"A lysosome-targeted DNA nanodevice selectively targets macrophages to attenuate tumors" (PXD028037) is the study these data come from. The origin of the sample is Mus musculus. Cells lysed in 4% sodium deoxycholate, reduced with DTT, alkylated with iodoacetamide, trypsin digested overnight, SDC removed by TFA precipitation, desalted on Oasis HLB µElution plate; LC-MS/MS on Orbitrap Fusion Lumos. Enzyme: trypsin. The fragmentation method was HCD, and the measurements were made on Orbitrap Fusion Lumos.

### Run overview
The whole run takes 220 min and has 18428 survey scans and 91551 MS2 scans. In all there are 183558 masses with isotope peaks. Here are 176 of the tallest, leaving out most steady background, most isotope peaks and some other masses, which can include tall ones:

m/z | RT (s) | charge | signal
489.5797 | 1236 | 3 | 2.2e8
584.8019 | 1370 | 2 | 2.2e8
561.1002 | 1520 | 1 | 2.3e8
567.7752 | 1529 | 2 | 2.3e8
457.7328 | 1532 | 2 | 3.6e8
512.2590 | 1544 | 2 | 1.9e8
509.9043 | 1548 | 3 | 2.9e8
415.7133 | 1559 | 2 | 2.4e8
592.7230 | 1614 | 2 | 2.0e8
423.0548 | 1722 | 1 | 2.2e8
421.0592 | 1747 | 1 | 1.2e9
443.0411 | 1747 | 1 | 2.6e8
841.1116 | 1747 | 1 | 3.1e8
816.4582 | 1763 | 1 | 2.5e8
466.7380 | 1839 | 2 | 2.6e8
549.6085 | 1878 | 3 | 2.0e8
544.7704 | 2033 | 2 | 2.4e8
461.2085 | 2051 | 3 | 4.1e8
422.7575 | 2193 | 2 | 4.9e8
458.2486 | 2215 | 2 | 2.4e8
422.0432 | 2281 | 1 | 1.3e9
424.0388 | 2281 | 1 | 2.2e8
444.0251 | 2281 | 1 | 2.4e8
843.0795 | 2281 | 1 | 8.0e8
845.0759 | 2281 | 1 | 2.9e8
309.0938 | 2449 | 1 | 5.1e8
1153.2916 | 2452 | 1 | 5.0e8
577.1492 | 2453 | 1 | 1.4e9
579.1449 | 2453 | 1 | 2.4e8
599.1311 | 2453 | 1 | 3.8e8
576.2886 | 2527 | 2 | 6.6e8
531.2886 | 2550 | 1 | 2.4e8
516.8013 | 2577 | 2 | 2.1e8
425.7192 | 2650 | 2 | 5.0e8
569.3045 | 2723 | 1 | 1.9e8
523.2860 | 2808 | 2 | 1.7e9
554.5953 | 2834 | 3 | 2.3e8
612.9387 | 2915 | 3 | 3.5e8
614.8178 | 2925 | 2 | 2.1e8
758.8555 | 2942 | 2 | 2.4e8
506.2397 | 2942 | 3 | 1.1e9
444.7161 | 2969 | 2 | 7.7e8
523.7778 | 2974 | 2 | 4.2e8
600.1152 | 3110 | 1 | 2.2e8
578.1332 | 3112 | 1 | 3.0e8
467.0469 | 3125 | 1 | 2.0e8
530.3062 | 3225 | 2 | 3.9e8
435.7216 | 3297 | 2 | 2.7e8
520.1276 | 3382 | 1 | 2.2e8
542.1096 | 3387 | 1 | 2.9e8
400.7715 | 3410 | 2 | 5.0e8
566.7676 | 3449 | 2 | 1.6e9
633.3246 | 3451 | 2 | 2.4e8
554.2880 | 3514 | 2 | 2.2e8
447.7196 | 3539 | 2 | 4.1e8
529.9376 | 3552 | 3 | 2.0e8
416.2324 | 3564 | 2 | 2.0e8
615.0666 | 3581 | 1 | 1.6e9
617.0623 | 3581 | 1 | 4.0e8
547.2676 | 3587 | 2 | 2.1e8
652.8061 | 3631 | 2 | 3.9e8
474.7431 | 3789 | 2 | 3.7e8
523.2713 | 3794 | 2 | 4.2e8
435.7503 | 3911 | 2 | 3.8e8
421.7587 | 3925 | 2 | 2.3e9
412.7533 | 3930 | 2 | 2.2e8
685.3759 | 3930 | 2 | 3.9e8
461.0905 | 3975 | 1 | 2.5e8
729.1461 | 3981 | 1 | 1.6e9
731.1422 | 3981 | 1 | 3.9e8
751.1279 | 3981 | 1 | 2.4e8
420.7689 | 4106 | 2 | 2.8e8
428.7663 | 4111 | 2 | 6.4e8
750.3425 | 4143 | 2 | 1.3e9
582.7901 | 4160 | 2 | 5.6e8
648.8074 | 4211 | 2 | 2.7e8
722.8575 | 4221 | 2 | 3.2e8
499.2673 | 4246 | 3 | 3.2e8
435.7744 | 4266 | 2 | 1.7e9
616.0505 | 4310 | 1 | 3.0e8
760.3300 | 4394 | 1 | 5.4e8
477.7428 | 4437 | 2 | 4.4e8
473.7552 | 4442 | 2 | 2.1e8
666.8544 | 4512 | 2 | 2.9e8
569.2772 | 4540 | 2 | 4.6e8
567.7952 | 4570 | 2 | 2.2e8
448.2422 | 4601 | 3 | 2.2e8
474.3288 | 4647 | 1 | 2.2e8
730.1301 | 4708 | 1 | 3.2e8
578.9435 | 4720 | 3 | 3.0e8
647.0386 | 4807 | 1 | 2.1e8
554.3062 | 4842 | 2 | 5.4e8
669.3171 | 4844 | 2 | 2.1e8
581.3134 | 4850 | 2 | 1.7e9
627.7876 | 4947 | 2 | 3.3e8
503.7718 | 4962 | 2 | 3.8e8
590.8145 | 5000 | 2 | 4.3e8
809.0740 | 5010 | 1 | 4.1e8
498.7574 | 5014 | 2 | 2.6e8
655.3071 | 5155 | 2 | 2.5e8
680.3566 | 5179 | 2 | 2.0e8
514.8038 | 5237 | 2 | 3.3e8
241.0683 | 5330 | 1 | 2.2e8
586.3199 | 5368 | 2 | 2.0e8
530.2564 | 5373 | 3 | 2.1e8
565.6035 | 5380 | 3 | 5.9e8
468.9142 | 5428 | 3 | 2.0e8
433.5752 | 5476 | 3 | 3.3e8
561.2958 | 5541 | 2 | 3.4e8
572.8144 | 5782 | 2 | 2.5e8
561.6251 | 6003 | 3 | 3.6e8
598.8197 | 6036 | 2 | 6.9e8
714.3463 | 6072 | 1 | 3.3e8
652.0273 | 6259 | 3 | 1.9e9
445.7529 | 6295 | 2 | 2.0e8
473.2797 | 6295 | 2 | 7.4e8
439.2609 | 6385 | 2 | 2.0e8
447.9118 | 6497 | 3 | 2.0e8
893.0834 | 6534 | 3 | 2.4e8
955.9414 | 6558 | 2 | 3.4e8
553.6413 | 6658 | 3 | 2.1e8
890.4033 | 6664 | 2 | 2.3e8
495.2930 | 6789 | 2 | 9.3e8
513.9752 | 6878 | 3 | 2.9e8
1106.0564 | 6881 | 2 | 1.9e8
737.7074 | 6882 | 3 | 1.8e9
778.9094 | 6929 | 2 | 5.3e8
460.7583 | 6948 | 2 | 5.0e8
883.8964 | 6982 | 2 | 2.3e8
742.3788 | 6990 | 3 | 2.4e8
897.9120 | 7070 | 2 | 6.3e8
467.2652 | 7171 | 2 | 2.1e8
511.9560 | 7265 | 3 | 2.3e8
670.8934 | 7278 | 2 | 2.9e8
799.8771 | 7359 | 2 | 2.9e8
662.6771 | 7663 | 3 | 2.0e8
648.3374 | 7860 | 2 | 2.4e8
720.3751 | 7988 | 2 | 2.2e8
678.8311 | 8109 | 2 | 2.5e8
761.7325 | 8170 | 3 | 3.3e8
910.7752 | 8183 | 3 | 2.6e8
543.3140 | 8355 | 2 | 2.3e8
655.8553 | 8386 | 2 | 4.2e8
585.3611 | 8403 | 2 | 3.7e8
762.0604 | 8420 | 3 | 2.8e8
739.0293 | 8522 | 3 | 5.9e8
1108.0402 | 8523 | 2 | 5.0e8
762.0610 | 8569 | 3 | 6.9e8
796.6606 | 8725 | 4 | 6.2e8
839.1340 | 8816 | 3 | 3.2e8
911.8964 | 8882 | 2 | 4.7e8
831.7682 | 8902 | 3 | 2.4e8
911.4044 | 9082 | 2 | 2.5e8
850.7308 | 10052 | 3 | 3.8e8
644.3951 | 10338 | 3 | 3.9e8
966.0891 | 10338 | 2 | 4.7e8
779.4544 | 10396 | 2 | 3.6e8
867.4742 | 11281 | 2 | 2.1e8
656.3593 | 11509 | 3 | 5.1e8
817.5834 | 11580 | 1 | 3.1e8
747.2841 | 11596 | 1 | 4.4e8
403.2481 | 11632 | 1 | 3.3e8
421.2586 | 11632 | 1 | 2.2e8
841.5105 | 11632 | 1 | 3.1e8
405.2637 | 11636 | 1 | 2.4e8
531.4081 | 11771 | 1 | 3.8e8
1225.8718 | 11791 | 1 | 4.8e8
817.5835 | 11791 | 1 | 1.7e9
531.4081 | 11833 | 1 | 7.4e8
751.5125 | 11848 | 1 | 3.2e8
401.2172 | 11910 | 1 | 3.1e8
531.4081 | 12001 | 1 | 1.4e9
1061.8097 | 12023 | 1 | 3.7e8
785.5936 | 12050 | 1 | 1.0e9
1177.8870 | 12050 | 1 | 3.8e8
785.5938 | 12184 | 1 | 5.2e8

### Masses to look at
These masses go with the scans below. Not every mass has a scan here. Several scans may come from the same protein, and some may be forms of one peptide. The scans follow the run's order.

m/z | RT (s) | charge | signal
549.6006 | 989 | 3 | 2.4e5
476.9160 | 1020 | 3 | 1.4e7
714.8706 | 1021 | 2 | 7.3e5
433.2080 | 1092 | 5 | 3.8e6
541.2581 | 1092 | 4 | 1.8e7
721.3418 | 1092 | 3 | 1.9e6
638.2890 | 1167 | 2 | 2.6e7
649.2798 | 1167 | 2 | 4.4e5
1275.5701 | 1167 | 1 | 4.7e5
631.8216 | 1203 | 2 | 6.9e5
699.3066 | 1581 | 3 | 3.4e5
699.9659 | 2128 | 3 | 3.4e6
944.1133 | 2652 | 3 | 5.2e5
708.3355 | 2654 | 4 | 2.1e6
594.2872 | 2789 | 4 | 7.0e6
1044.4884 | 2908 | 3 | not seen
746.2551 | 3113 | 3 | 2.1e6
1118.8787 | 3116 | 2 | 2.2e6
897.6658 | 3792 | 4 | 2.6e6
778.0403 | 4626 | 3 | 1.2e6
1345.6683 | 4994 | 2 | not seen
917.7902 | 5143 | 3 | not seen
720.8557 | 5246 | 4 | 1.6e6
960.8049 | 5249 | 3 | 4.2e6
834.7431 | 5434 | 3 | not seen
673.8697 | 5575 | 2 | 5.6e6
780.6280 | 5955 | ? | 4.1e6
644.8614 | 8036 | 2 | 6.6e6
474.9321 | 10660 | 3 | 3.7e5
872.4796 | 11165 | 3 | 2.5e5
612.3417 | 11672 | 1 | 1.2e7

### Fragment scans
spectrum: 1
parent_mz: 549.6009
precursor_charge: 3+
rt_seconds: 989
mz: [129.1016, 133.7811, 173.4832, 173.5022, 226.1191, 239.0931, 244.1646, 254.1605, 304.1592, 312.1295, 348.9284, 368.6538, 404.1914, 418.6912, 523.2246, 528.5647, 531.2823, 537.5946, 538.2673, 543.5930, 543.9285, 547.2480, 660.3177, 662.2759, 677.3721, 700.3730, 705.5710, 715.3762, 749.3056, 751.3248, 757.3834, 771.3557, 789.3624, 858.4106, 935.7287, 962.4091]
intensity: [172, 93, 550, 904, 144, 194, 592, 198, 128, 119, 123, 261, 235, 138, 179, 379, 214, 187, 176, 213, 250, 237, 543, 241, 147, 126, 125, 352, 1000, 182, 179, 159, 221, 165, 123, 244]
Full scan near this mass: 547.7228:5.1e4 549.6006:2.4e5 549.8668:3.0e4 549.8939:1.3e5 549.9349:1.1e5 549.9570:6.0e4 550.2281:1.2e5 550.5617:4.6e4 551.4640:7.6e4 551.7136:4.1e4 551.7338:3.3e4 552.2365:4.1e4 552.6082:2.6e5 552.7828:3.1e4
Candidate: DKKAEGAGTEEEGTPK 0.90
From: Brain acid soluble protein 1 (Basp1, Q91XV3)
Identified fragments: y1-H2O 129.1016, b2-H2O 226.1191, y2 244.1646, y5 531.2823, prec-H2O(3+) 543.5930, prec-NH3(3+) 543.9285, y6 660.3177, b7 700.3730, b8 757.3834, y7-H2O 771.3557, y7 789.3624

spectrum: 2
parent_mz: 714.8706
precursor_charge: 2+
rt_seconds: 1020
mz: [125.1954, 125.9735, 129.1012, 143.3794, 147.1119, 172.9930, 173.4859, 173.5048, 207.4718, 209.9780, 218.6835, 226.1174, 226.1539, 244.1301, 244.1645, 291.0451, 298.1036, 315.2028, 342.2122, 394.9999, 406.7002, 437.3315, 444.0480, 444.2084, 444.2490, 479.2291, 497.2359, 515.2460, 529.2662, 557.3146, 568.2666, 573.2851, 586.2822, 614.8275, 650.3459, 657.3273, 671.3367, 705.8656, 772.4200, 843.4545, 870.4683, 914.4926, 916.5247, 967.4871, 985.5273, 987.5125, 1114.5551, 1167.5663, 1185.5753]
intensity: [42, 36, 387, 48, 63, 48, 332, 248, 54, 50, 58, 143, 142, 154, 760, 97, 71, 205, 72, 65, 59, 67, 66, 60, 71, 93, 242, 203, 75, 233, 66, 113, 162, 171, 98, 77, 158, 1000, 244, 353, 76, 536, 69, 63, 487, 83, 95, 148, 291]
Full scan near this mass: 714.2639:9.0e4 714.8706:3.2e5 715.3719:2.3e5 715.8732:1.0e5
Candidate: EADKAAAAKEEAPK 0.99
From: Brain acid soluble protein 1 (Basp1, Q91XV3)
Identified fragments: y1-H2O 129.1012, y1 147.1119, y2-H2O 226.1539, int(DK) 244.1301, y2 244.1645, b3-H2O 298.1036, y3 315.2028, int(KAAA) 342.2122, b4 444.2084, y4 444.2490, b5-H2O 497.2359, b5 515.2460, y11(2+) 557.3146, b6-H2O 568.2666, y5 573.2851, b6 586.2822, y12(2+) 614.8275, y13(2+) 650.3459, b7 657.3273, prec-H2O(2+) 705.8656, y7 772.4200, y8 843.4545, y9 914.4926, b10-H2O 967.4871, y10 985.5273, b12-H2O 1167.5663, b12 1185.5753

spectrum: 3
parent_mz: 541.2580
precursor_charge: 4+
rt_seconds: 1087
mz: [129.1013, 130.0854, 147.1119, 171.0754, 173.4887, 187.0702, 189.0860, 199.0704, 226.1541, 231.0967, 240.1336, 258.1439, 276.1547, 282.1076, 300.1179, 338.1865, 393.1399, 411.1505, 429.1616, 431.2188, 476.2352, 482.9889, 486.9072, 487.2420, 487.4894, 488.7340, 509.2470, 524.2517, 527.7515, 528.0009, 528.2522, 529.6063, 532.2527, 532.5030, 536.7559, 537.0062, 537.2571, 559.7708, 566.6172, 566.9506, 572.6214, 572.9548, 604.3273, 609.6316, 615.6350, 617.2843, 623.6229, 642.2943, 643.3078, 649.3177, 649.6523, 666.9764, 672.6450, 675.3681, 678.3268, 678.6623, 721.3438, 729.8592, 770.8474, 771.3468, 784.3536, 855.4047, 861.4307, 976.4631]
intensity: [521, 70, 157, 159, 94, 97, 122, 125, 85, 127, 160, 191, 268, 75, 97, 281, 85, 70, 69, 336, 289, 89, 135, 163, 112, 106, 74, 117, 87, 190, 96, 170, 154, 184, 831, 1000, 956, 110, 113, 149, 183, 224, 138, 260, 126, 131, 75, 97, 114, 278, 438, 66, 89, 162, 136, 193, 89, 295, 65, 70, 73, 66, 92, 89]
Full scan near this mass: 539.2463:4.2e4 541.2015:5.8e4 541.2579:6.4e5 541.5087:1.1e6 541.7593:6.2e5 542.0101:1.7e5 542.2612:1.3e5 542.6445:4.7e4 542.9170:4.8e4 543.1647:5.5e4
Candidate: ESTEEKPKDAADGEAKAEEK 0.99
From: Brain acid soluble protein 1 (Basp1, Q91XV3)
Identified fragments: y1-H2O 129.1013, y1-NH3 130.0854, y1 147.1119, int(DA) 187.0702, a2 189.0860, b2-H2O 199.0704, int(KP) 226.1541, int(TE) 231.0967, y2-H2O 258.1439, y2 276.1547, b3-H2O 300.1179, y6(2+) 338.1865, b4-H2O 429.1616, y8(2+) 431.2188, y4 476.2352, y14(3+) 486.9072, y18(4+) 487.2420, y18(4+) iso1 487.4894, y9(2+) 488.7340, y10(2+) 524.2517, y15(3+) 529.6063, prec-H2O(4+) 536.7559, prec-NH3(4+) 537.0062, prec-NH3(4+) iso1 537.2571, y11(2+) 559.7708, y16(3+) 572.6214, y16(3+) iso1 572.9548, y5 604.3273, y17(3+) 615.6350, y12(2+) 617.2843, b12-H2O(2+) 642.2943, y18(3+) 649.3177, y18(3+) iso1 649.6523, b19(3+) 672.6450, y6 675.3681, y19(3+) 678.3268, y19(3+) iso1 678.6623, y14-NH3(2+) 721.3438, y14(2+) 729.8592, b15-H2O(2+) 770.8474, b15-H2O(2+) iso1 771.3468, y8 861.4307, y9 976.4631

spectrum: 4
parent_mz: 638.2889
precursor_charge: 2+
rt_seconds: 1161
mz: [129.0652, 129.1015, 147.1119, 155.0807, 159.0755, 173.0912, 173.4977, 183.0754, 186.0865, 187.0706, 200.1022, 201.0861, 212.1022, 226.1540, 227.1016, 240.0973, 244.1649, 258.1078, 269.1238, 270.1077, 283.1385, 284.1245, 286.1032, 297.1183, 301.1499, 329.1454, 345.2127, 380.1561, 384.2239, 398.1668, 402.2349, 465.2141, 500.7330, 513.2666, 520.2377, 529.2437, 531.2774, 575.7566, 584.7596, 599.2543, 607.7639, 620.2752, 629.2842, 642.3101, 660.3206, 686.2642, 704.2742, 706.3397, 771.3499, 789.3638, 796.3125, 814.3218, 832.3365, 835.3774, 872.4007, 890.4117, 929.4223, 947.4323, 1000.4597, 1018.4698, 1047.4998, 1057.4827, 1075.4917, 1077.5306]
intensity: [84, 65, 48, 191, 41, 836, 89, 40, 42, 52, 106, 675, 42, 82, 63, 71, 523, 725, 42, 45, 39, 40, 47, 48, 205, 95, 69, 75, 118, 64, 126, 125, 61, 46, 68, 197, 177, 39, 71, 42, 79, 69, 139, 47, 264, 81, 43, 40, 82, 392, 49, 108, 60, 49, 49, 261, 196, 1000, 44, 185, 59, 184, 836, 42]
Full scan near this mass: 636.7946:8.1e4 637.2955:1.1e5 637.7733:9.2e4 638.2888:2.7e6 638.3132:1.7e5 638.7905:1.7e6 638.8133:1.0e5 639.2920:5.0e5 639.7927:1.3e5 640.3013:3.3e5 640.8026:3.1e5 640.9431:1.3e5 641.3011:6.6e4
Compared with scan 1, this peptide measures about 371.22 Da lighter. The peaks in common include that scan's y2, y5, y6 and y7.
Candidate: AEGAGTEEEGTPK 0.99
From: Brain acid soluble protein 1 (Basp1, Q91XV3)
Identified fragments: int(GA) 129.0652, y1-H2O 129.1015, y1 147.1119, int(GT) 159.0755, a2 173.0912, b2-H2O 183.0754, int(GAG) 186.0865, int(EG) 187.0706, b2 201.0861, y2-H2O 226.1540, b3-H2O 240.0973, y2 244.1649, b3 258.1078, a4 301.1499, b4 329.1454, y3 345.2127, y4-H2O 384.2239, y4 402.2349, y9-H2O(2+) 465.2141, y10-H2O(2+) 500.7330, y5-H2O 513.2666, y11-H2O(2+) 529.2437, y5 531.2774, prec-H2O(2+) 629.2842, y6-H2O 642.3101, y6 660.3206, y7-H2O 771.3499, y7 789.3638, y8-H2O 872.4007, y8 890.4117, y9-H2O 929.4223, y9 947.4323, y10-H2O 1000.4597, y10 1018.4698, y11-H2O 1057.4827, y11 1075.4917

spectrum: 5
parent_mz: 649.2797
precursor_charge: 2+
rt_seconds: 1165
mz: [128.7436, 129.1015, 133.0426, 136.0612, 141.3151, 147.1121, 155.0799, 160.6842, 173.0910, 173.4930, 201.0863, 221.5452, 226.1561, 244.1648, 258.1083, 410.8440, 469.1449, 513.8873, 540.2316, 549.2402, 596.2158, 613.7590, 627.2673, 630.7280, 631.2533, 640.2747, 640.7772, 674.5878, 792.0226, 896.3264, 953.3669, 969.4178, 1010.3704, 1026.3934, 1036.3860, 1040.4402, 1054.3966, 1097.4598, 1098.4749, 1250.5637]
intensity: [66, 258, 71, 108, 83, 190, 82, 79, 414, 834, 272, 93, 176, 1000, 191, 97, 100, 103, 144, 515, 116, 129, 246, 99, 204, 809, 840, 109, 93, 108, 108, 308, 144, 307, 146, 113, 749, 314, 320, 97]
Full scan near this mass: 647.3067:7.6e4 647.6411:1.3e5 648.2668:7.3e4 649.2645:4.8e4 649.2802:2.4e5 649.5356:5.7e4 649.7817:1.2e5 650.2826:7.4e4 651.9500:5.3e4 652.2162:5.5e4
Against scan 4, this peptide measures about 21.98 Da heavier. Recurring here: scan 4's b2, b3, y1 and y2. Moved by the same mass: that scan's y9 to 969.4178, y10 to 1040.4402, y11 to 1097.4598.
Candidate: AEGAGTEEEGTPK plus a sodium ion in place of a proton (+21.982 Da), site not determined 0.90
From: Brain acid soluble protein 1 (Basp1, Q91XV3)
Identified fragments: y1-H2O 129.1015, y1 147.1121, a2 173.0910, b2 201.0863, y2-H2O 226.1561, y2 244.1648, b3 258.1083, y11-H2O(2+) 540.2316, y11(2+) 549.2402, y12(2+) 613.7590, prec-H2O(2+) 640.2747, prec-NH3(2+) 640.7772, b9 896.3264, y9 969.4178, a11 1026.3934, b11-H2O 1036.3860, y10 1040.4402, b11 1054.3966, y11 1097.4598

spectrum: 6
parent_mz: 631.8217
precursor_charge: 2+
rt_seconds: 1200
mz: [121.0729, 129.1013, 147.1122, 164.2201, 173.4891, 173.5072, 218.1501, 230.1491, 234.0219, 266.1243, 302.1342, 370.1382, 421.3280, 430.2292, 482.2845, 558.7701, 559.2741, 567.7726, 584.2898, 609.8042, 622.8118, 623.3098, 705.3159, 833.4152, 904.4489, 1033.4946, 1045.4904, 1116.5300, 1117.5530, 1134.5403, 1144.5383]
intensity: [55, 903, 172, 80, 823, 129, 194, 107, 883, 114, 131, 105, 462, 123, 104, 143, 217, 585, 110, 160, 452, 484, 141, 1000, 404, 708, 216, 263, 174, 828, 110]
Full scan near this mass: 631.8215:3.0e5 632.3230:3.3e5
Candidate: KTEAPAAAGPEAK with a sodium ion in place of a proton (+21.982 Da) (unlocalised) 0.90
From: Brain acid soluble protein 1 (Basp1, Q91XV3)
Identified fragments: y1-H2O 129.1013, y1 147.1122, y2 218.1501, b2 230.1491, int(TEA) 302.1342, b4 430.2292, b12(2+) 558.7701, y12(2+) 567.7726, prec-H2O(2+) 622.8118, prec-NH3(2+) 623.3098, y9 833.4152, y10 904.4489, y11 1033.4946, b11 1045.4904, b12 1116.5300, y12 1134.5403

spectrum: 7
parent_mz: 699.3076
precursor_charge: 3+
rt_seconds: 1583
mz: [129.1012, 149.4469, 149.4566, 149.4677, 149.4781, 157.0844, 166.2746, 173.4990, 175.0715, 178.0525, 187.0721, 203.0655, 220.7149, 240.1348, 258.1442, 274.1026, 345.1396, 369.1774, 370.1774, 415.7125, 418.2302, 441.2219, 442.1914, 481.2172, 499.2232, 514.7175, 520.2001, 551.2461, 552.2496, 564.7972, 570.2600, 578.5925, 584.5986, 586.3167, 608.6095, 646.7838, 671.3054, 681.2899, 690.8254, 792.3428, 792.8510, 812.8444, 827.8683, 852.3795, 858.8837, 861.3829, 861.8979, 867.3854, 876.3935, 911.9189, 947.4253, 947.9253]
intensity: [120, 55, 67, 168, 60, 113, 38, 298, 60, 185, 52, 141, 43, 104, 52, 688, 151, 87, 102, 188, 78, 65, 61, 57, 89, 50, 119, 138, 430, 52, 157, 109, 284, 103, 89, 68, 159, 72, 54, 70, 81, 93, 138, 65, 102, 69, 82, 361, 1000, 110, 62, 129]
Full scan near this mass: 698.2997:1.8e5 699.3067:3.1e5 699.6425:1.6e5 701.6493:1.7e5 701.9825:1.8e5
Candidate: SDAAPAASDSKPSSAEPAPSSK with a calcium ion in place of two protons (+37.947 Da); the site is not settled 0.40
From: Brain acid soluble protein 1 (Basp1, Q91XV3), if the peptide is right
Identified fragments: y1-H2O 129.1012, a2 175.0715, int(DA) 187.0721, b2 203.0655, int(AAP) 240.1348, b3 274.1026, b4 345.1396, int(AEPA) 369.1774, y4 418.2302, b5 442.1914, b11(2+) 520.2001, y6 586.3167, b8 671.3054, y16(2+) 792.3428, y16(2+) iso1 792.8510, y17(2+) 827.8683, y18-H2O(2+) 867.3854, y18(2+) 876.3935, y19(2+) 911.9189, y20(2+) 947.4253, y20(2+) iso1 947.9253

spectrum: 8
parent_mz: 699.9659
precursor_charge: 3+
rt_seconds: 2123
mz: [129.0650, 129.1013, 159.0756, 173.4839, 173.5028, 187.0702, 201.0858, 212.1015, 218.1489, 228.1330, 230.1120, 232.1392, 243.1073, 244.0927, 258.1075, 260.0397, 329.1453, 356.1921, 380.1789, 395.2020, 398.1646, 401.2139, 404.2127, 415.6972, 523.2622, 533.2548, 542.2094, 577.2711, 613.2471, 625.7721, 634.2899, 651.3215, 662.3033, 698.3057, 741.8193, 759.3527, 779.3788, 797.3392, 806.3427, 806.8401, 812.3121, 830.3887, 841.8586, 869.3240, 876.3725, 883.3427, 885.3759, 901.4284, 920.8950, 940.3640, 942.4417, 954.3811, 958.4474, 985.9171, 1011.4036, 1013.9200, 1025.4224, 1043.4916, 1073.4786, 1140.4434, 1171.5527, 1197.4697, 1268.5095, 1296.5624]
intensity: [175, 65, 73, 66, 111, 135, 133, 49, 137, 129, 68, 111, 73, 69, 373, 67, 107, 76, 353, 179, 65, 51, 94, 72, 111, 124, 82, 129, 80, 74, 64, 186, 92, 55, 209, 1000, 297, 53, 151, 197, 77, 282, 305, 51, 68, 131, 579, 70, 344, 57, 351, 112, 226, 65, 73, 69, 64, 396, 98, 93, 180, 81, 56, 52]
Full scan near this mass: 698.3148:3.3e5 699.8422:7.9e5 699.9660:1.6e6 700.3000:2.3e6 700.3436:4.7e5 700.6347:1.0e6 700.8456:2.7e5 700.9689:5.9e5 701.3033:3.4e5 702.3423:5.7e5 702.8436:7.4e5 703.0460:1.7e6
Candidate: unassigned

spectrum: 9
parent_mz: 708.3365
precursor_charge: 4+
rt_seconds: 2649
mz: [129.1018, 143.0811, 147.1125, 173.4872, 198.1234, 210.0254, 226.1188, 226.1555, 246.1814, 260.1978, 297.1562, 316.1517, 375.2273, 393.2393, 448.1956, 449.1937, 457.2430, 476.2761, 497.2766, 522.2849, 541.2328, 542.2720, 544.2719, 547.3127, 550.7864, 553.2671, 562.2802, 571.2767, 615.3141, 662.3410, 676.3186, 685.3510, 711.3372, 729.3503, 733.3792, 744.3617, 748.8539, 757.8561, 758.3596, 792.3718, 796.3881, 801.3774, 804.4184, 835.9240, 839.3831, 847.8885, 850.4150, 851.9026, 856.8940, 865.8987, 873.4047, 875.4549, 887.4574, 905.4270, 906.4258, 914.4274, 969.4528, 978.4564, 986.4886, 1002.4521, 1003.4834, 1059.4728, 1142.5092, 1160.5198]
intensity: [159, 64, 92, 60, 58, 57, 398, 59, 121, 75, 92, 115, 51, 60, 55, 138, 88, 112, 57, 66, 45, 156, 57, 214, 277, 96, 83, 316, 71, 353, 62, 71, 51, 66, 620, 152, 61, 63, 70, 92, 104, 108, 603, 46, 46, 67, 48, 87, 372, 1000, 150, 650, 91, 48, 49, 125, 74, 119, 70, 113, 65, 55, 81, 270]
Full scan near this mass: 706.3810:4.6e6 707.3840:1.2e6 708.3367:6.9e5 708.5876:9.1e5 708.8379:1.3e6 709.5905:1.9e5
Candidate: KAEGAGTEEEGTPKESEPQAAADATEVK 0.99
From: Brain acid soluble protein 1 (Basp1, Q91XV3)
Identified fragments: y1-H2O 129.1018, int(AA) 143.0811, y1 147.1125, int(PQ) 226.1188, int(PK) 226.1555, y2 246.1814, int(PQA) 297.1562, y3 375.2273, b5 457.2430, y4 476.2761, y11-NH3(2+) 542.2720, y5 547.3127, y11(2+) 550.7864, int(PKESE) 571.2767, b7 615.3141, y6 662.3410, b20(3+) 676.3186, y7 733.3792, b8 744.3617, b15-H2O(2+) 748.8539, b15(2+) 757.8561, b15(2+) iso1 758.3596, b16-H2O(2+) 792.3718, b16(2+) 801.3774, y8 804.4184, y16(2+) 835.9240, b17-H2O(2+) 856.8940, b17(2+) 865.8987, b9 873.4047, y9 875.4549, b18-H2O(2+) 905.4270, b18(2+) 914.4274, b19-H2O(2+) 969.4528, b19(2+) 978.4564, y10-NH3 986.4886, b10 1002.4521, b11 1059.4728, b12 1160.5198

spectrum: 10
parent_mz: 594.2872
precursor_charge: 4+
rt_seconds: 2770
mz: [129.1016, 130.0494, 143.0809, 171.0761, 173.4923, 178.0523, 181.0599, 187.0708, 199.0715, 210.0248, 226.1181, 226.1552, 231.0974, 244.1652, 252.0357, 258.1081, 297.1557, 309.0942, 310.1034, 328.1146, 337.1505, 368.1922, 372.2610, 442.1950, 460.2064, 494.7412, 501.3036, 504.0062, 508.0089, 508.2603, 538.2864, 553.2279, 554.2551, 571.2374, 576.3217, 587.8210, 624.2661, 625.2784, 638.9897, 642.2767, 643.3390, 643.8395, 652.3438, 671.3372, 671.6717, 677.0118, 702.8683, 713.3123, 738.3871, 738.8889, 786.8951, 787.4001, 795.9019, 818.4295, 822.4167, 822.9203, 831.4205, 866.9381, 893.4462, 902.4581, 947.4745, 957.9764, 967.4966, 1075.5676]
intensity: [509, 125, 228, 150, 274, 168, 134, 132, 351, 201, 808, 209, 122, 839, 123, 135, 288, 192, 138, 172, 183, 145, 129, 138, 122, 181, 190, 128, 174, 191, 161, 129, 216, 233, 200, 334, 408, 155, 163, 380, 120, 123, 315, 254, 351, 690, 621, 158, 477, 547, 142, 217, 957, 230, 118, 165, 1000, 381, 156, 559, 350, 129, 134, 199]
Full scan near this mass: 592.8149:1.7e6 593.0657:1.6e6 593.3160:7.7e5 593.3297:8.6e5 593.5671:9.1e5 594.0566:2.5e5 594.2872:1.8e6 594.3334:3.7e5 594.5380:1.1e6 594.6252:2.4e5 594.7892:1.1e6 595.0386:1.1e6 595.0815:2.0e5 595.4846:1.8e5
Candidate: ESEPQAAADATEVKESTEEKPK 0.99
From: Brain acid soluble protein 1 (Basp1, Q91XV3)
Identified fragments: y1-H2O 129.1016, int(AA) 143.0809, int(AD) 187.0708, b2-H2O 199.0715, int(PQ) 226.1181, y2-H2O 226.1552, int(TE) 231.0974, y2 244.1652, int(AAD) 258.1081, int(PQA) 297.1557, b3-H2O 328.1146, int(PQAA) 368.1922, y3 372.2610, int(SEPQ) 442.1950, y4 501.3036, y19(4+) 508.0089, y19(4+) iso1 508.2603, y9(2+) 538.2864, b5-H2O 553.2279, b5 571.2374, y10(2+) 587.8210, b6-H2O 624.2661, b6 642.2767, y11-H2O(2+) 643.3390, y11-H2O(2+) iso1 643.8395, y11(2+) 652.3438, y19(3+) 677.0118, y12(2+) 702.8683, b7 713.3123, y13(2+) 738.3871, y13(2+) iso1 738.8889, y14-H2O(2+) 786.8951, y14-H2O(2+) iso1 787.4001, y14(2+) 795.9019, y7 818.4295, y15-H2O(2+) 822.4167, y15-H2O(2+) iso1 822.9203, y15(2+) 831.4205, y16(2+) 866.9381, y17-H2O(2+) 893.4462, y17(2+) 902.4581, y8 947.4745, y18-NH3(2+) 957.9764, y9 1075.5676

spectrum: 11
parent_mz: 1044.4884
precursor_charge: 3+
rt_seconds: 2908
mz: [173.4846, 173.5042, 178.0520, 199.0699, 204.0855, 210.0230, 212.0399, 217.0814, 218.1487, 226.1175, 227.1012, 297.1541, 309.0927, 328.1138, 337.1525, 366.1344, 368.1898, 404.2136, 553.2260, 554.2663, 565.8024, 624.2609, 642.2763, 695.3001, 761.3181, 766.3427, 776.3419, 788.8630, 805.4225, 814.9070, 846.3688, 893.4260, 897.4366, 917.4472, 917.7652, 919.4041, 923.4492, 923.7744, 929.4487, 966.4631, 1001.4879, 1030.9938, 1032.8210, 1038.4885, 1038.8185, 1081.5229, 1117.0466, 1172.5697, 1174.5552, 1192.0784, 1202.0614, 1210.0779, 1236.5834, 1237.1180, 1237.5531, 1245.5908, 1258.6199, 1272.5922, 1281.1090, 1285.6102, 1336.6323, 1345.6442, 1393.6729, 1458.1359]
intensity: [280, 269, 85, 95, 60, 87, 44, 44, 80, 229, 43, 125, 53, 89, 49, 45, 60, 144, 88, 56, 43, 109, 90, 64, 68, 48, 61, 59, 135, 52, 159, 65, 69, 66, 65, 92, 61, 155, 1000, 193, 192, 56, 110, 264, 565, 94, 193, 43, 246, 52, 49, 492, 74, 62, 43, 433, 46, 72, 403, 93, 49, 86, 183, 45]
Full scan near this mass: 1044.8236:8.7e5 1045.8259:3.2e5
Compared with scan 10, the neutral mass is about 757.32 Da heavier. The peaks in common include scan 10's b6. Shifted by that mass, divided by the ion's charge: that scan's y2 to 1001.4879 (y10 here), y4 to 1258.6199 (y12 here), y10(2+) to 966.4631 (y18(2+) here), y11(2+) to 1030.9938 (y19(2+) here), y12(2+) to 1081.5229 (y20(2+) here).
Candidate: ESEPQAAADATEVKESTEEKPKDAADGEAK 0.99
From: Brain acid soluble protein 1 (Basp1, Q91XV3)
Identified fragments: b2-H2O 199.0699, b2 217.0814, y2 218.1487, int(PQ) 226.1175, int(EP) 227.1012, int(PQA) 297.1541, b3-H2O 328.1138, int(PQAA) 368.1898, y4 404.2136, b5-H2O 553.2260, b6-H2O 624.2609, b6 642.2763, b7-H2O 695.3001, b8-H2O 766.3427, y8 776.3419, y27(3+) 929.4487, y18(2+) 966.4631, y10 1001.4879, y19(2+) 1030.9938, prec-H2O(3+) 1038.4885, prec-NH3(3+) 1038.8185, y20(2+) 1081.5229, y21(2+) 1117.0466, y22(2+) 1174.5552, y23(2+) 1210.0779, y24-H2O(2+) 1236.5834, y24(2+) 1245.5908, y12 1258.6199, y25-NH3(2+) 1272.5922, y25(2+) 1281.1090, y26-NH3(2+) 1336.6323, y27(2+) 1393.6729

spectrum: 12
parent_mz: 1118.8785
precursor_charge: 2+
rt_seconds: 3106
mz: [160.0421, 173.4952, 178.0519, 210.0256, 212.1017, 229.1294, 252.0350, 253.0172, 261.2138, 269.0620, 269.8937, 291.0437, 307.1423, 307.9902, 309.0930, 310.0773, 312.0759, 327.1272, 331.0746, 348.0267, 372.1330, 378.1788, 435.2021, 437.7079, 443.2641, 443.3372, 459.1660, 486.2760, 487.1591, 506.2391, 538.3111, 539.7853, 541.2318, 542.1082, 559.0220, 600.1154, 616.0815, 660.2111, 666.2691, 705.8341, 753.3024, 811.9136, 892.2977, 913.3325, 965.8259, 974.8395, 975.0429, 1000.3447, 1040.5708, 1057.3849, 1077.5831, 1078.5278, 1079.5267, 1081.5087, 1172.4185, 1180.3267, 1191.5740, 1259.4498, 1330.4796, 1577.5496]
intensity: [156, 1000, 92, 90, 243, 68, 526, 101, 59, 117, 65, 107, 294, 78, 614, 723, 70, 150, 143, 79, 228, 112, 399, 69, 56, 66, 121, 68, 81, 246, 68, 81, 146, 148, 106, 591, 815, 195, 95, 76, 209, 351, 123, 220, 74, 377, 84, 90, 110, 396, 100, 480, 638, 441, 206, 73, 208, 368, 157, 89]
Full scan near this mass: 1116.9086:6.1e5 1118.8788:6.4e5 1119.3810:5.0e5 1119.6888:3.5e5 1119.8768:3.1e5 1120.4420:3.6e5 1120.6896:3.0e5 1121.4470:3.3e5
Candidate: (+42.01)-MDPNC(+57.02)SC(+57.02)ASDGSC(+57.02)SC(+57.02)AGAC(+57.02)K 0.99
From: Metallothionein-2 (Mt2, P02798)
Identified fragments: y2 307.1423, int(DPN) 327.1272, int(PNC(+57.02)) 372.1330, y3 378.1788, y4 435.2021, int(PNC(+57.02)S) 459.1660, int(DPNC(+57.02)) 487.1591, y5 506.2391, b5 660.2111, y6 666.2691, y7 753.3024, y8 913.3325, y18-H2O(2+) 965.8259, y18(2+) 974.8395, y10 1057.3849, y11 1172.4185, y12 1259.4498, y13 1330.4796, y15 1577.5496

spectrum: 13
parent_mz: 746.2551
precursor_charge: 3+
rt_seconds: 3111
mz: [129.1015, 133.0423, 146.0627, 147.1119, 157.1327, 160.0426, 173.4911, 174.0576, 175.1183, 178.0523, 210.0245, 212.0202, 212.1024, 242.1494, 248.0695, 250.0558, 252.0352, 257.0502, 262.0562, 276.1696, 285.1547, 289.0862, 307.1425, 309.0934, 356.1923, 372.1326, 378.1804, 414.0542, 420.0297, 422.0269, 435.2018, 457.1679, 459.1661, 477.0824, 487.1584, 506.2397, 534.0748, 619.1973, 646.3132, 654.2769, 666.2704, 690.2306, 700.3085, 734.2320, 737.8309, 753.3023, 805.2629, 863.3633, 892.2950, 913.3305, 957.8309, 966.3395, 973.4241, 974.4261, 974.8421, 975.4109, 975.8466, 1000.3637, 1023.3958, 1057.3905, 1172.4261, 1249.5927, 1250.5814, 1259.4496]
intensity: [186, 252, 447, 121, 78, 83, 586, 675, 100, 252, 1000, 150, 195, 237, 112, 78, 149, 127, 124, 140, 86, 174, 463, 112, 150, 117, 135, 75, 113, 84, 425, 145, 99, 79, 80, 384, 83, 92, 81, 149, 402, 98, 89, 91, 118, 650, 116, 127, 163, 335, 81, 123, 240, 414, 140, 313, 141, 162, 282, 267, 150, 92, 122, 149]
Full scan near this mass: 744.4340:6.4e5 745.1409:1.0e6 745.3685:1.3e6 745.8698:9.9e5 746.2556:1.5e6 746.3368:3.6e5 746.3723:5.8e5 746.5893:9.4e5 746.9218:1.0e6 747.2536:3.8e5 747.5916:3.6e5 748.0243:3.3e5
Same neutral mass as scan 12, at another charge and at about the same time. The peaks in common include scan 12's y5, y6, y7, y8, y10, y11, y12 and y18(2+).
Candidate: (+42.01)-MDPNC(+57.02)SC(+57.02)ASDGSC(+57.02)SC(+57.02)AGAC(+57.02)K 0.99
From: Metallothionein-2 (Mt2, P02798)
Identified fragments: y1-H2O 129.1015, Imm-C(cam) 133.0423, a1 146.0627, y1 147.1119, b1 174.0576, int(PN) 212.1024, int(C(+57.02)S) 248.0695, b2 289.0862, y2 307.1425, int(PNC(+57.02)) 372.1326, y3 378.1804, y4 435.2018, y8(2+) 457.1679, int(PNC(+57.02)S) 459.1661, int(DPNC(+57.02)) 487.1584, y5 506.2397, int(PNC(+57.02)SC(+57.02)) 619.1973, y6 666.2704, int(PNC(+57.02)SC(+57.02)A) 690.2306, y7 753.3023, y8 913.3305, y18-NH3(2+) 966.3395, y18(2+) 974.8421, y9 1000.3637, y10 1057.3905, y11 1172.4261, y12 1259.4496

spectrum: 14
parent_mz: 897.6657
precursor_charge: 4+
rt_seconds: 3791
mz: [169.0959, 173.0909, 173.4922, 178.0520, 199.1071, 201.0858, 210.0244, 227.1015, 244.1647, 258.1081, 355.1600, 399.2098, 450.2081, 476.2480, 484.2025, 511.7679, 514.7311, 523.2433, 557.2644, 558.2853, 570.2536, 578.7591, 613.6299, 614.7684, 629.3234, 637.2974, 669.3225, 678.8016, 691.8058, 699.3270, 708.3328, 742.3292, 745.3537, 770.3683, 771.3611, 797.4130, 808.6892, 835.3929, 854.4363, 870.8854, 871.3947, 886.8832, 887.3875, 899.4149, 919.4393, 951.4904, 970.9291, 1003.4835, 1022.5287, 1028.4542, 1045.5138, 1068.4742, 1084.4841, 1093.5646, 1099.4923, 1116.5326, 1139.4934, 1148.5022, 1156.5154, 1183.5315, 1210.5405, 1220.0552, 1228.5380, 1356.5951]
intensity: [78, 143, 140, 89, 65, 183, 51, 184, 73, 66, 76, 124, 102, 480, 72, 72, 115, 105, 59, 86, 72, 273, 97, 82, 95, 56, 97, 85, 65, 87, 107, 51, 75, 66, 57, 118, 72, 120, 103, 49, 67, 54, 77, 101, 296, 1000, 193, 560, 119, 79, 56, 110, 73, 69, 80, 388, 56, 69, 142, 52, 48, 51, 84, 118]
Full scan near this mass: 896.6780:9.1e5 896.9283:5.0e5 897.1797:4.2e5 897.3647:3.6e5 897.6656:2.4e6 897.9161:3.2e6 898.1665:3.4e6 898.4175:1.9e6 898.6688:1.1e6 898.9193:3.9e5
Candidate: AEPEKSEGAAEEQPEPAPAPEQEAAAPGPAAGGEAPK with a sodium ion in place of a proton (+21.982 Da) (unlocalised) 0.40
From: Brain acid soluble protein 1 (Basp1, Q91XV3), if the peptide is right
Identified fragments: int(PA) 169.0959, a2 173.0909, int(EP-CO) 199.1071, b2 201.0858, int(EP) 227.1015, y2 244.1647, int(EQ) 258.1081, int(EQP) 355.1600, y9(2+) 399.2098, b9(2+) 450.2081, y11(2+) 476.2480, int(EEQP) 484.2025, y12(2+) 511.7679, y6 558.2853, b12(2+) 614.7684, y7 629.3234, b13(2+) 678.8016, b7 771.3611, y9 797.4130, y18(2+) 835.3929, y10 854.4363, b9 899.4149, y20(2+) 919.4393, y11 951.4904, y22(2+) 1003.4835, y12 1022.5287, y13 1093.5646, b11 1099.4923, y24(2+) 1116.5326, b22-NH3(2+) 1139.4934, b12-H2O 1210.5405, b12 1228.5380, b13 1356.5951

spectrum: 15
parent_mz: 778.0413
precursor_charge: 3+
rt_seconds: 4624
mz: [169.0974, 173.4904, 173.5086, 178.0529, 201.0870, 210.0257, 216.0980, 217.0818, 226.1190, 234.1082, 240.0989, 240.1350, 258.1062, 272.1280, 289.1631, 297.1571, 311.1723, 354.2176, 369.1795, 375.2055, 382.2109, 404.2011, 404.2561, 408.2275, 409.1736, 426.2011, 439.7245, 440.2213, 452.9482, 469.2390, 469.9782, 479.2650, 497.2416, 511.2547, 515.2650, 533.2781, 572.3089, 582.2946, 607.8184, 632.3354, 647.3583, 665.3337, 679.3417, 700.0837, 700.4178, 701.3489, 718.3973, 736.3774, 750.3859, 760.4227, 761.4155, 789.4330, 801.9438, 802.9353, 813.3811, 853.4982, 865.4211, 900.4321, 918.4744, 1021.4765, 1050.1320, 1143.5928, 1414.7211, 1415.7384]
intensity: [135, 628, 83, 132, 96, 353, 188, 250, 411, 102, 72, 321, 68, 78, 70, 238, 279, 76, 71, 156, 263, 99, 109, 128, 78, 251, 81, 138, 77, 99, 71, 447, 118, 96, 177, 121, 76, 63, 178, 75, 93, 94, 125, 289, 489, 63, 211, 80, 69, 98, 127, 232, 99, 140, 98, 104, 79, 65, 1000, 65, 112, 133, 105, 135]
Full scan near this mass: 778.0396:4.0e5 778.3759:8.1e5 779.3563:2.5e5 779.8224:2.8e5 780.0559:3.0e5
Candidate: APAPAAPAAAEPQAEAPAAAASSEQS 0.90
From: Brain acid soluble protein 1 (Basp1, Q91XV3)
Identified fragments: b2 169.0974, y2-H2O 216.0980, y2-NH3 217.0818, y2 234.1082, b3 240.1350, int(AAE) 272.1280, int(PQA) 297.1571, int(APAA) 311.1723, int(AAEP) 369.1795, int(PAAAA) 382.2109, b5 408.2275, int(AEPQ) 426.2011, b6 479.2650, int(PQAEA) 497.2416, b8 647.3583, b9 718.3973, b10 789.4330, b11 918.4744, b13 1143.5928, b16 1414.7211

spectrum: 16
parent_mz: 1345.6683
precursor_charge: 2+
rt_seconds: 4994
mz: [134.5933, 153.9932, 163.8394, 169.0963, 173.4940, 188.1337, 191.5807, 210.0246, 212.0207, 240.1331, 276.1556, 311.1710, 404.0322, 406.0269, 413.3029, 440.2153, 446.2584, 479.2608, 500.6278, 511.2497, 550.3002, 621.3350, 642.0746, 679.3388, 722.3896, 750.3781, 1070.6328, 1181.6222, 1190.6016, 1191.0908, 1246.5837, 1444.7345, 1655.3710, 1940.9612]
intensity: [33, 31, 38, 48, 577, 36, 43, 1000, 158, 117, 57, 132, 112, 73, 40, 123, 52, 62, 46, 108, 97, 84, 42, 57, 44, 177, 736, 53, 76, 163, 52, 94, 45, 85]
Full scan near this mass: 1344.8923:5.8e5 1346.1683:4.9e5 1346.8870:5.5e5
Candidate: APAAPAAAEPQAEAPAAAASSEQSVAVKE 0.90
From: Brain acid soluble protein 1 (Basp1, Q91XV3)
Identified fragments: b2 169.0963, b3 240.1331, y2 276.1556, b4 311.1710, int(PAAAE) 440.2153, y4 446.2584, b6 479.2608, b7 550.3002, b8 621.3350, b9 750.3781, y25(2+) 1190.6016, b14 1246.5837, y15 1444.7345, y20 1940.9612

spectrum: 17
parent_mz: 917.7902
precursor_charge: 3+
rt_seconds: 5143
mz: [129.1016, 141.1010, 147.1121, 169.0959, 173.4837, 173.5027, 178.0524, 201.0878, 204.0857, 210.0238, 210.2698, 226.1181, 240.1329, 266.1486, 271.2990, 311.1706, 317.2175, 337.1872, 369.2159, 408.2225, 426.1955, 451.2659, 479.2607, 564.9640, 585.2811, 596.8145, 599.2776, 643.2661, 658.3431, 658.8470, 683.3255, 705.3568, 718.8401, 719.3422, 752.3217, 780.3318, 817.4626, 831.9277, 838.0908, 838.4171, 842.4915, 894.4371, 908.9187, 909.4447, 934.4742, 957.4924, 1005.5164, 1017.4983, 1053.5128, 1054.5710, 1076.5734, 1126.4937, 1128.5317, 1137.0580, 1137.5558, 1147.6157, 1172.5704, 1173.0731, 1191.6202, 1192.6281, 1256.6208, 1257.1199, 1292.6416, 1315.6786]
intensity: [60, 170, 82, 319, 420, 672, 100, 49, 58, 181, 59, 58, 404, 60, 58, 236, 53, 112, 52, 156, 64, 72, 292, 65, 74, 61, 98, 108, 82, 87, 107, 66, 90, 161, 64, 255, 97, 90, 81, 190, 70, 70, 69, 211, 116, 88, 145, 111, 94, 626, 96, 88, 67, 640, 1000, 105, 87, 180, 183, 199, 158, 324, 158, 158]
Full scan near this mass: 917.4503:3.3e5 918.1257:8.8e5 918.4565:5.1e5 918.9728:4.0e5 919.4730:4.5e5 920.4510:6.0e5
Candidate: APAPAAPAAAEPQAEAPAAAASSEQSVAVK, carrying a sodium ion in place of a proton (+21.982 Da) at an undetermined site 0.40
From: Brain acid soluble protein 1 (Basp1, Q91XV3), if the peptide is right
Identified fragments: y1-H2O 129.1016, a2 141.1010, y1 147.1121, b2 169.0959, b3 240.1329, int(PAP) 266.1486, int(APAA) 311.1706, y3 317.2175, b4 337.1872, b5 408.2225, int(PQAE) 426.1955, a6 451.2659, b6 479.2607, y14(2+) 658.3431, y14(2+) iso1 658.8470, y9 934.4742, y10 1005.5164, y21(2+) 1017.4983, y11 1076.5734, y24-NH3(2+) 1128.5317, y24(2+) 1137.0580, y24(2+) iso1 1137.5558, y25(2+) 1172.5704, y25(2+) iso1 1173.0731, y27(2+) 1256.6208, y27(2+) iso1 1257.1199, y14 1315.6786

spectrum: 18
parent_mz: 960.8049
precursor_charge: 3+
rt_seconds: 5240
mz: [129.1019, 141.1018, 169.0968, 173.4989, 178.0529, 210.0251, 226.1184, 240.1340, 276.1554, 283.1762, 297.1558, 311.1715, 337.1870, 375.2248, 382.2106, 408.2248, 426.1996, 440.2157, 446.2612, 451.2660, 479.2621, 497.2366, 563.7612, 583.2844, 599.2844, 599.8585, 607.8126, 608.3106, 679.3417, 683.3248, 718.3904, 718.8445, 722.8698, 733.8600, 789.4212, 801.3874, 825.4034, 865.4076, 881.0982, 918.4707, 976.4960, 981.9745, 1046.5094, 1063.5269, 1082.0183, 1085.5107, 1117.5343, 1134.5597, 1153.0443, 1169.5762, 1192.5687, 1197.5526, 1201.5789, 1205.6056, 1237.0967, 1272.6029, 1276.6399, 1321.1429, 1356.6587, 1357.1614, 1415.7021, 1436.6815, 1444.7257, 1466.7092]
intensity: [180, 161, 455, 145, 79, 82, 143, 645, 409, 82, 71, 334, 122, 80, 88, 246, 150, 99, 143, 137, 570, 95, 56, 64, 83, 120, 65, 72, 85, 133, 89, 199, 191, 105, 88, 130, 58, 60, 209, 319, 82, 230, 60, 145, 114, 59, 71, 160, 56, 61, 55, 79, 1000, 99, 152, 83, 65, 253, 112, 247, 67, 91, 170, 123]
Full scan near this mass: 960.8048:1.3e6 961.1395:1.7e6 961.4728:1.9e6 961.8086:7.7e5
Relative to scan 16, this peptide measures about 190.07 Da heavier. The peaks in common include scan 16's b2, b3, y2, y4 and y15. Moved by the same mass: that scan's b14 to 1436.6815 (b16 here).
Candidate: APAPAAPAAAEPQAEAPAAAASSEQSVAVKE plus a sodium ion in place of a proton (+21.982 Da), site not determined 0.90
From: Brain acid soluble protein 1 (Basp1, Q91XV3)
Identified fragments: a2 141.1018, b2 169.0968, int(PQ) 226.1184, b3 240.1340, y2 276.1554, int(PQA) 297.1558, int(APAA) 311.1715, b4 337.1870, y3 375.2248, int(PAAAA) 382.2106, b5 408.2248, int(AEPQ) 426.1996, int(PAAAE) 440.2157, y4 446.2612, a6 451.2660, b6 479.2621, b9 718.3904, y15(2+) 722.8698, b10 789.4212, y28(3+) 881.0982, b11 918.4707, y9 976.4960, y20(2+) 981.9745, y10 1063.5269, y22(2+) 1082.0183, y23(2+) 1117.5343, y11 1134.5597, y24(2+) 1153.0443, y25-H2O(2+) 1192.5687, y25(2+) 1201.5789, y12 1205.6056, y26(2+) 1237.0967, y13 1276.6399, y28(2+) 1321.1429, y29(2+) 1356.6587, y29(2+) iso1 1357.1614, b16 1436.6815, y15 1444.7257

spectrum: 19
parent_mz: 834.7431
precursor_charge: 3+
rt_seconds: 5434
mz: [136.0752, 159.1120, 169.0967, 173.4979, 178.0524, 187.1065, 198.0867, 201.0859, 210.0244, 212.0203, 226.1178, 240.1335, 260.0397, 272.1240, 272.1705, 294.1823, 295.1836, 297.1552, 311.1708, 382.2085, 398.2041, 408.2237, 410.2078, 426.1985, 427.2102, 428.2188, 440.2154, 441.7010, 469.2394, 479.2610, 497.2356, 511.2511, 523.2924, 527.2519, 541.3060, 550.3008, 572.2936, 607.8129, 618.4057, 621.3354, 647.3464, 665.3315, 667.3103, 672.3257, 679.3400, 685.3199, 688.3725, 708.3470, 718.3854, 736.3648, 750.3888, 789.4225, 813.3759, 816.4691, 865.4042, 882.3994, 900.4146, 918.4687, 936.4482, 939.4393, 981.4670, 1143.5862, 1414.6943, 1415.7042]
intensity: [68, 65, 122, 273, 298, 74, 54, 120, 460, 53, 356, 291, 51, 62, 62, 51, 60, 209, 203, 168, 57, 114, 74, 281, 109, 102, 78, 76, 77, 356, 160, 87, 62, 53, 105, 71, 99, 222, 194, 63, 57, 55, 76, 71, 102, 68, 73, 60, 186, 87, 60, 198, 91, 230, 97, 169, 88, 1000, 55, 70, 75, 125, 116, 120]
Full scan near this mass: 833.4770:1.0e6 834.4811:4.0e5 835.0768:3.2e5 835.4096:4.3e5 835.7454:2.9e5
Relative to scan 15, the neutral mass is about 170.11 Da heavier. Shared peaks include scan 15's b5, b6, b8, b9, b10, b11, b13 and b16.
Candidate: APAPAAPAAAEPQAEAPAAAASSEQSVA 0.90
From: Brain acid soluble protein 1 (Basp1, Q91XV3)
Identified fragments: b2 169.0967, b3 240.1335, int(AAE) 272.1240, int(PQA) 297.1552, int(APAA) 311.1708, int(PAAAA) 382.2085, b5 408.2237, int(AEPQ) 426.1985, int(PAAAE) 440.2154, int(PAAAAS) 469.2394, b6 479.2610, int(PQAEA) 497.2356, b8 647.3464, b9 718.3854, b10 789.4225, b11 918.4687, b13 1143.5862, b16 1414.6943, b16 iso1 1415.7042

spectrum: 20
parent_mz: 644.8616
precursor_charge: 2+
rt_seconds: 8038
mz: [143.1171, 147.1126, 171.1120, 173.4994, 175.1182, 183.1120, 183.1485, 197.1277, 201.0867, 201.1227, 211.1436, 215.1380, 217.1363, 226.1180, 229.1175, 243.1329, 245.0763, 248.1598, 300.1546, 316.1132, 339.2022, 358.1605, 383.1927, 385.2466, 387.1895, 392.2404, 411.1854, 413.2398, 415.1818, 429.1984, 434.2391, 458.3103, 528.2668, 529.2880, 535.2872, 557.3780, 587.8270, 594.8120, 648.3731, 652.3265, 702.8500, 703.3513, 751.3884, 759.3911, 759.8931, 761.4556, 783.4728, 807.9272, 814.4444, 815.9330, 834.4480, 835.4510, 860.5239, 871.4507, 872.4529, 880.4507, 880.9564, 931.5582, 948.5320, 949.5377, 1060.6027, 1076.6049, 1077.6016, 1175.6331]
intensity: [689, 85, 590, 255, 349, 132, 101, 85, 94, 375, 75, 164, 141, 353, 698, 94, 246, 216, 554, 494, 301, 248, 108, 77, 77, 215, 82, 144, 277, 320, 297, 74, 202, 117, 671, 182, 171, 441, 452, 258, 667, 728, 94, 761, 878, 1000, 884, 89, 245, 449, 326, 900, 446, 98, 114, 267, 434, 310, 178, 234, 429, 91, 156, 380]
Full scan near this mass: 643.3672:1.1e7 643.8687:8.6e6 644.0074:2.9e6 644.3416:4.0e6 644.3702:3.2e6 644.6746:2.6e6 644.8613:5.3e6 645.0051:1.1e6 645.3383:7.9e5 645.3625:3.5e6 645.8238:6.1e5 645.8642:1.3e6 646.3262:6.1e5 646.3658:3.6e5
Candidate: IDEAVLITWTK 0.99
From: Hexokinase-1 (Hk1, P17710)
Identified fragments: y1 147.1126, a2 201.1227, b2 229.1175, y2 248.1598, int(EAV) 300.1546, int(DEA) 316.1132, b3 358.1605, b4-H2O 411.1854, int(EAVL) 413.2398, int(DEAV) 415.1818, b4 429.1984, y3 434.2391, b5 528.2668, y4 535.2872, y5 648.3731, y6 761.4556, y7 860.5239, y8 931.5582, y9 1060.6027, y10 1175.6331

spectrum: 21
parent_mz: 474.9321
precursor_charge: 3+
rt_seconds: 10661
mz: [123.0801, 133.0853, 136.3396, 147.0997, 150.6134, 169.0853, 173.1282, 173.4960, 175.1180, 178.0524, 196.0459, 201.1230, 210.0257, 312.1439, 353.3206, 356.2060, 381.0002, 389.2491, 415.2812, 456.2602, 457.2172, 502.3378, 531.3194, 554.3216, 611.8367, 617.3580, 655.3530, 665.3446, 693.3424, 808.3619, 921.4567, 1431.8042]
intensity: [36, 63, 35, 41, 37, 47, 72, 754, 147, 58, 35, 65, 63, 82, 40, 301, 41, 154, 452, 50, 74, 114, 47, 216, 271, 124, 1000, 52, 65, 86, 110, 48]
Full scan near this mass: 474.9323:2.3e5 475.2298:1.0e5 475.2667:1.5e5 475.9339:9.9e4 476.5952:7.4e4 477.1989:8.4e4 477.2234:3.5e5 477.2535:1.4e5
Candidate: LSDEILIDILTR plus a sodium ion in place of a proton (+21.982 Da), site not determined 0.90
From: Hexokinase-1 (Hk1, P17710)
Identified fragments: a2 173.1282, y1 175.1180, b2 201.1230, y3 389.2491, y4 502.3378, y9(2+) 554.3216, y10(2+) 611.8367, y5 617.3580, y11(2+) 655.3530, a6 665.3446, b6 693.3424, b8 921.4567

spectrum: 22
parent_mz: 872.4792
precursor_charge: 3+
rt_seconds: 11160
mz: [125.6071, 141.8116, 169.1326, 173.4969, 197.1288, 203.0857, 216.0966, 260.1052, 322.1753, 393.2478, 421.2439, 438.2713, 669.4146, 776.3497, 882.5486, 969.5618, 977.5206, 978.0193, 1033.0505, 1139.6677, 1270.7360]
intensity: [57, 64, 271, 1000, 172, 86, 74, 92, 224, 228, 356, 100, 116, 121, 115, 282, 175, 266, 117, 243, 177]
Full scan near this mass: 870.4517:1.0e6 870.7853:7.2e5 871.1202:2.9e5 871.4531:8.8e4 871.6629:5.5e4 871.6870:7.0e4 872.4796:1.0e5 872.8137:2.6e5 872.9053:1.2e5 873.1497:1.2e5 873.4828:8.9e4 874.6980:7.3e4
Candidate: (-17.03)-QIPVLQTNNGPSLMGLSTIATHLVK 0.90
From: Eukaryotic translation elongation factor 1 epsilon-1 (Eef1e1, Q9D1M4)
Identified fragments: a2 197.1288, int(TN) 216.0966, b3 322.1753, a4 393.2478, b4 421.2439, int(PVLQ) 438.2713, y8 882.5486, y9 969.5618, y19(2+) 977.5206, y19(2+) iso1 978.0193, y20-NH3(2+) 1033.0505, y11 1139.6677, y12 1270.7360

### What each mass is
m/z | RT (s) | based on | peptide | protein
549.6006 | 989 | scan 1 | DKKAEGAGTEEEGTPK | Basp1
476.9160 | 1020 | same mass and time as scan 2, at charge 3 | EADKAAAAKEEAPK | Basp1
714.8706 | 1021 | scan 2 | EADKAAAAKEEAPK | Basp1
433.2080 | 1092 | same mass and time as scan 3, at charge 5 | ESTEEKPKDAADGEAKAEEK | Basp1
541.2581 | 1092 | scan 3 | ESTEEKPKDAADGEAKAEEK | Basp1
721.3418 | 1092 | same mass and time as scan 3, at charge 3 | ESTEEKPKDAADGEAKAEEK | Basp1
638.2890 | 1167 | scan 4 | AEGAGTEEEGTPK | Basp1
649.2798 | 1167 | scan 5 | AEGAGTEEEGTPK and a sodium ion in place of a proton (+21.982 Da), position not fixed by the fragments | Basp1
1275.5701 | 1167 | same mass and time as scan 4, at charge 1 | AEGAGTEEEGTPK | Basp1
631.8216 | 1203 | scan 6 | KTEAPAAAGPEAK with a sodium ion in place of a proton (+21.982 Da) (unlocalised) | Basp1
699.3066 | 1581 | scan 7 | SDAAPAASDSKPSSAEPAPSSK with a calcium ion in place of two protons (+37.947 Da) (unlocalised) (only a guess) | Basp1, if the peptide is right
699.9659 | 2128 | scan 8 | unassigned | -
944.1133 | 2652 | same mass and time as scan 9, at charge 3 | KAEGAGTEEEGTPKESEPQAAADATEVK | Basp1
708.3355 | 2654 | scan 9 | KAEGAGTEEEGTPKESEPQAAADATEVK | Basp1
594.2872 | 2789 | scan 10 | ESEPQAAADATEVKESTEEKPK | Basp1
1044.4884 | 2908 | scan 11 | ESEPQAAADATEVKESTEEKPKDAADGEAK | Basp1
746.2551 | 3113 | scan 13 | (+42.01)-MDPNC(+57.02)SC(+57.02)ASDGSC(+57.02)SC(+57.02)AGAC(+57.02)K | Mt2
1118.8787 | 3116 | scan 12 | (+42.01)-MDPNC(+57.02)SC(+57.02)ASDGSC(+57.02)SC(+57.02)AGAC(+57.02)K | Mt2
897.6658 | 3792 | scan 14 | AEPEKSEGAAEEQPEPAPAPEQEAAAPGPAAGGEAPK and a sodium ion in place of a proton (+21.982 Da), position not fixed by the fragments (only a guess) | Basp1, if the peptide is right
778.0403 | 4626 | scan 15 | APAPAAPAAAEPQAEAPAAAASSEQS | Basp1
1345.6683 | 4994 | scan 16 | APAAPAAAEPQAEAPAAAASSEQSVAVKE | Basp1
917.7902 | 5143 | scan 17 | APAPAAPAAAEPQAEAPAAAASSEQSVAVK and a sodium ion in place of a proton (+21.982 Da), position not fixed by the fragments (only a guess) | Basp1, if the peptide is right
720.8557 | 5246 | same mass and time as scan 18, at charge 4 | APAPAAPAAAEPQAEAPAAAASSEQSVAVKE and a sodium ion in place of a proton (+21.982 Da), position not fixed by the fragments | Basp1
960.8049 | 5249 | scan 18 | APAPAAPAAAEPQAEAPAAAASSEQSVAVKE plus a sodium ion in place of a proton (+21.982 Da), site not determined | Basp1
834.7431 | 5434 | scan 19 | APAPAAPAAAEPQAEAPAAAASSEQSVA | Basp1
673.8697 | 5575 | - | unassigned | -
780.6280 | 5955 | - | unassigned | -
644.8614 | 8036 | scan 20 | IDEAVLITWTK | Hk1
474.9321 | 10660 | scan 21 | LSDEILIDILTR and a sodium ion in place of a proton (+21.982 Da), position not fixed by the fragments | Hk1
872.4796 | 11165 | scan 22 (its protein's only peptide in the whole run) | (-17.03)-QIPVLQTNNGPSLMGLSTIATHLVK | Eef1e1 (rests on one peptide)
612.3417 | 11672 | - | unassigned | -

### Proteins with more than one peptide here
- Scans 1, 2, 3, 4, 5, 6, 9, 10, 11, 15, 16, 18 and 19: 12 peptides of Brain acid soluble protein 1 (Basp1, Q91XV3). These scans cover residues 23-86, 147-159 and 196-226 of its 226 residues. Scans 7, 14 and 17 may belong here too.
- Scans 20 and 21: 2 peptides of Hexokinase-1 (Hk1, P17710). These scans cover residues 87-98 and 219-229 of its 974 residues.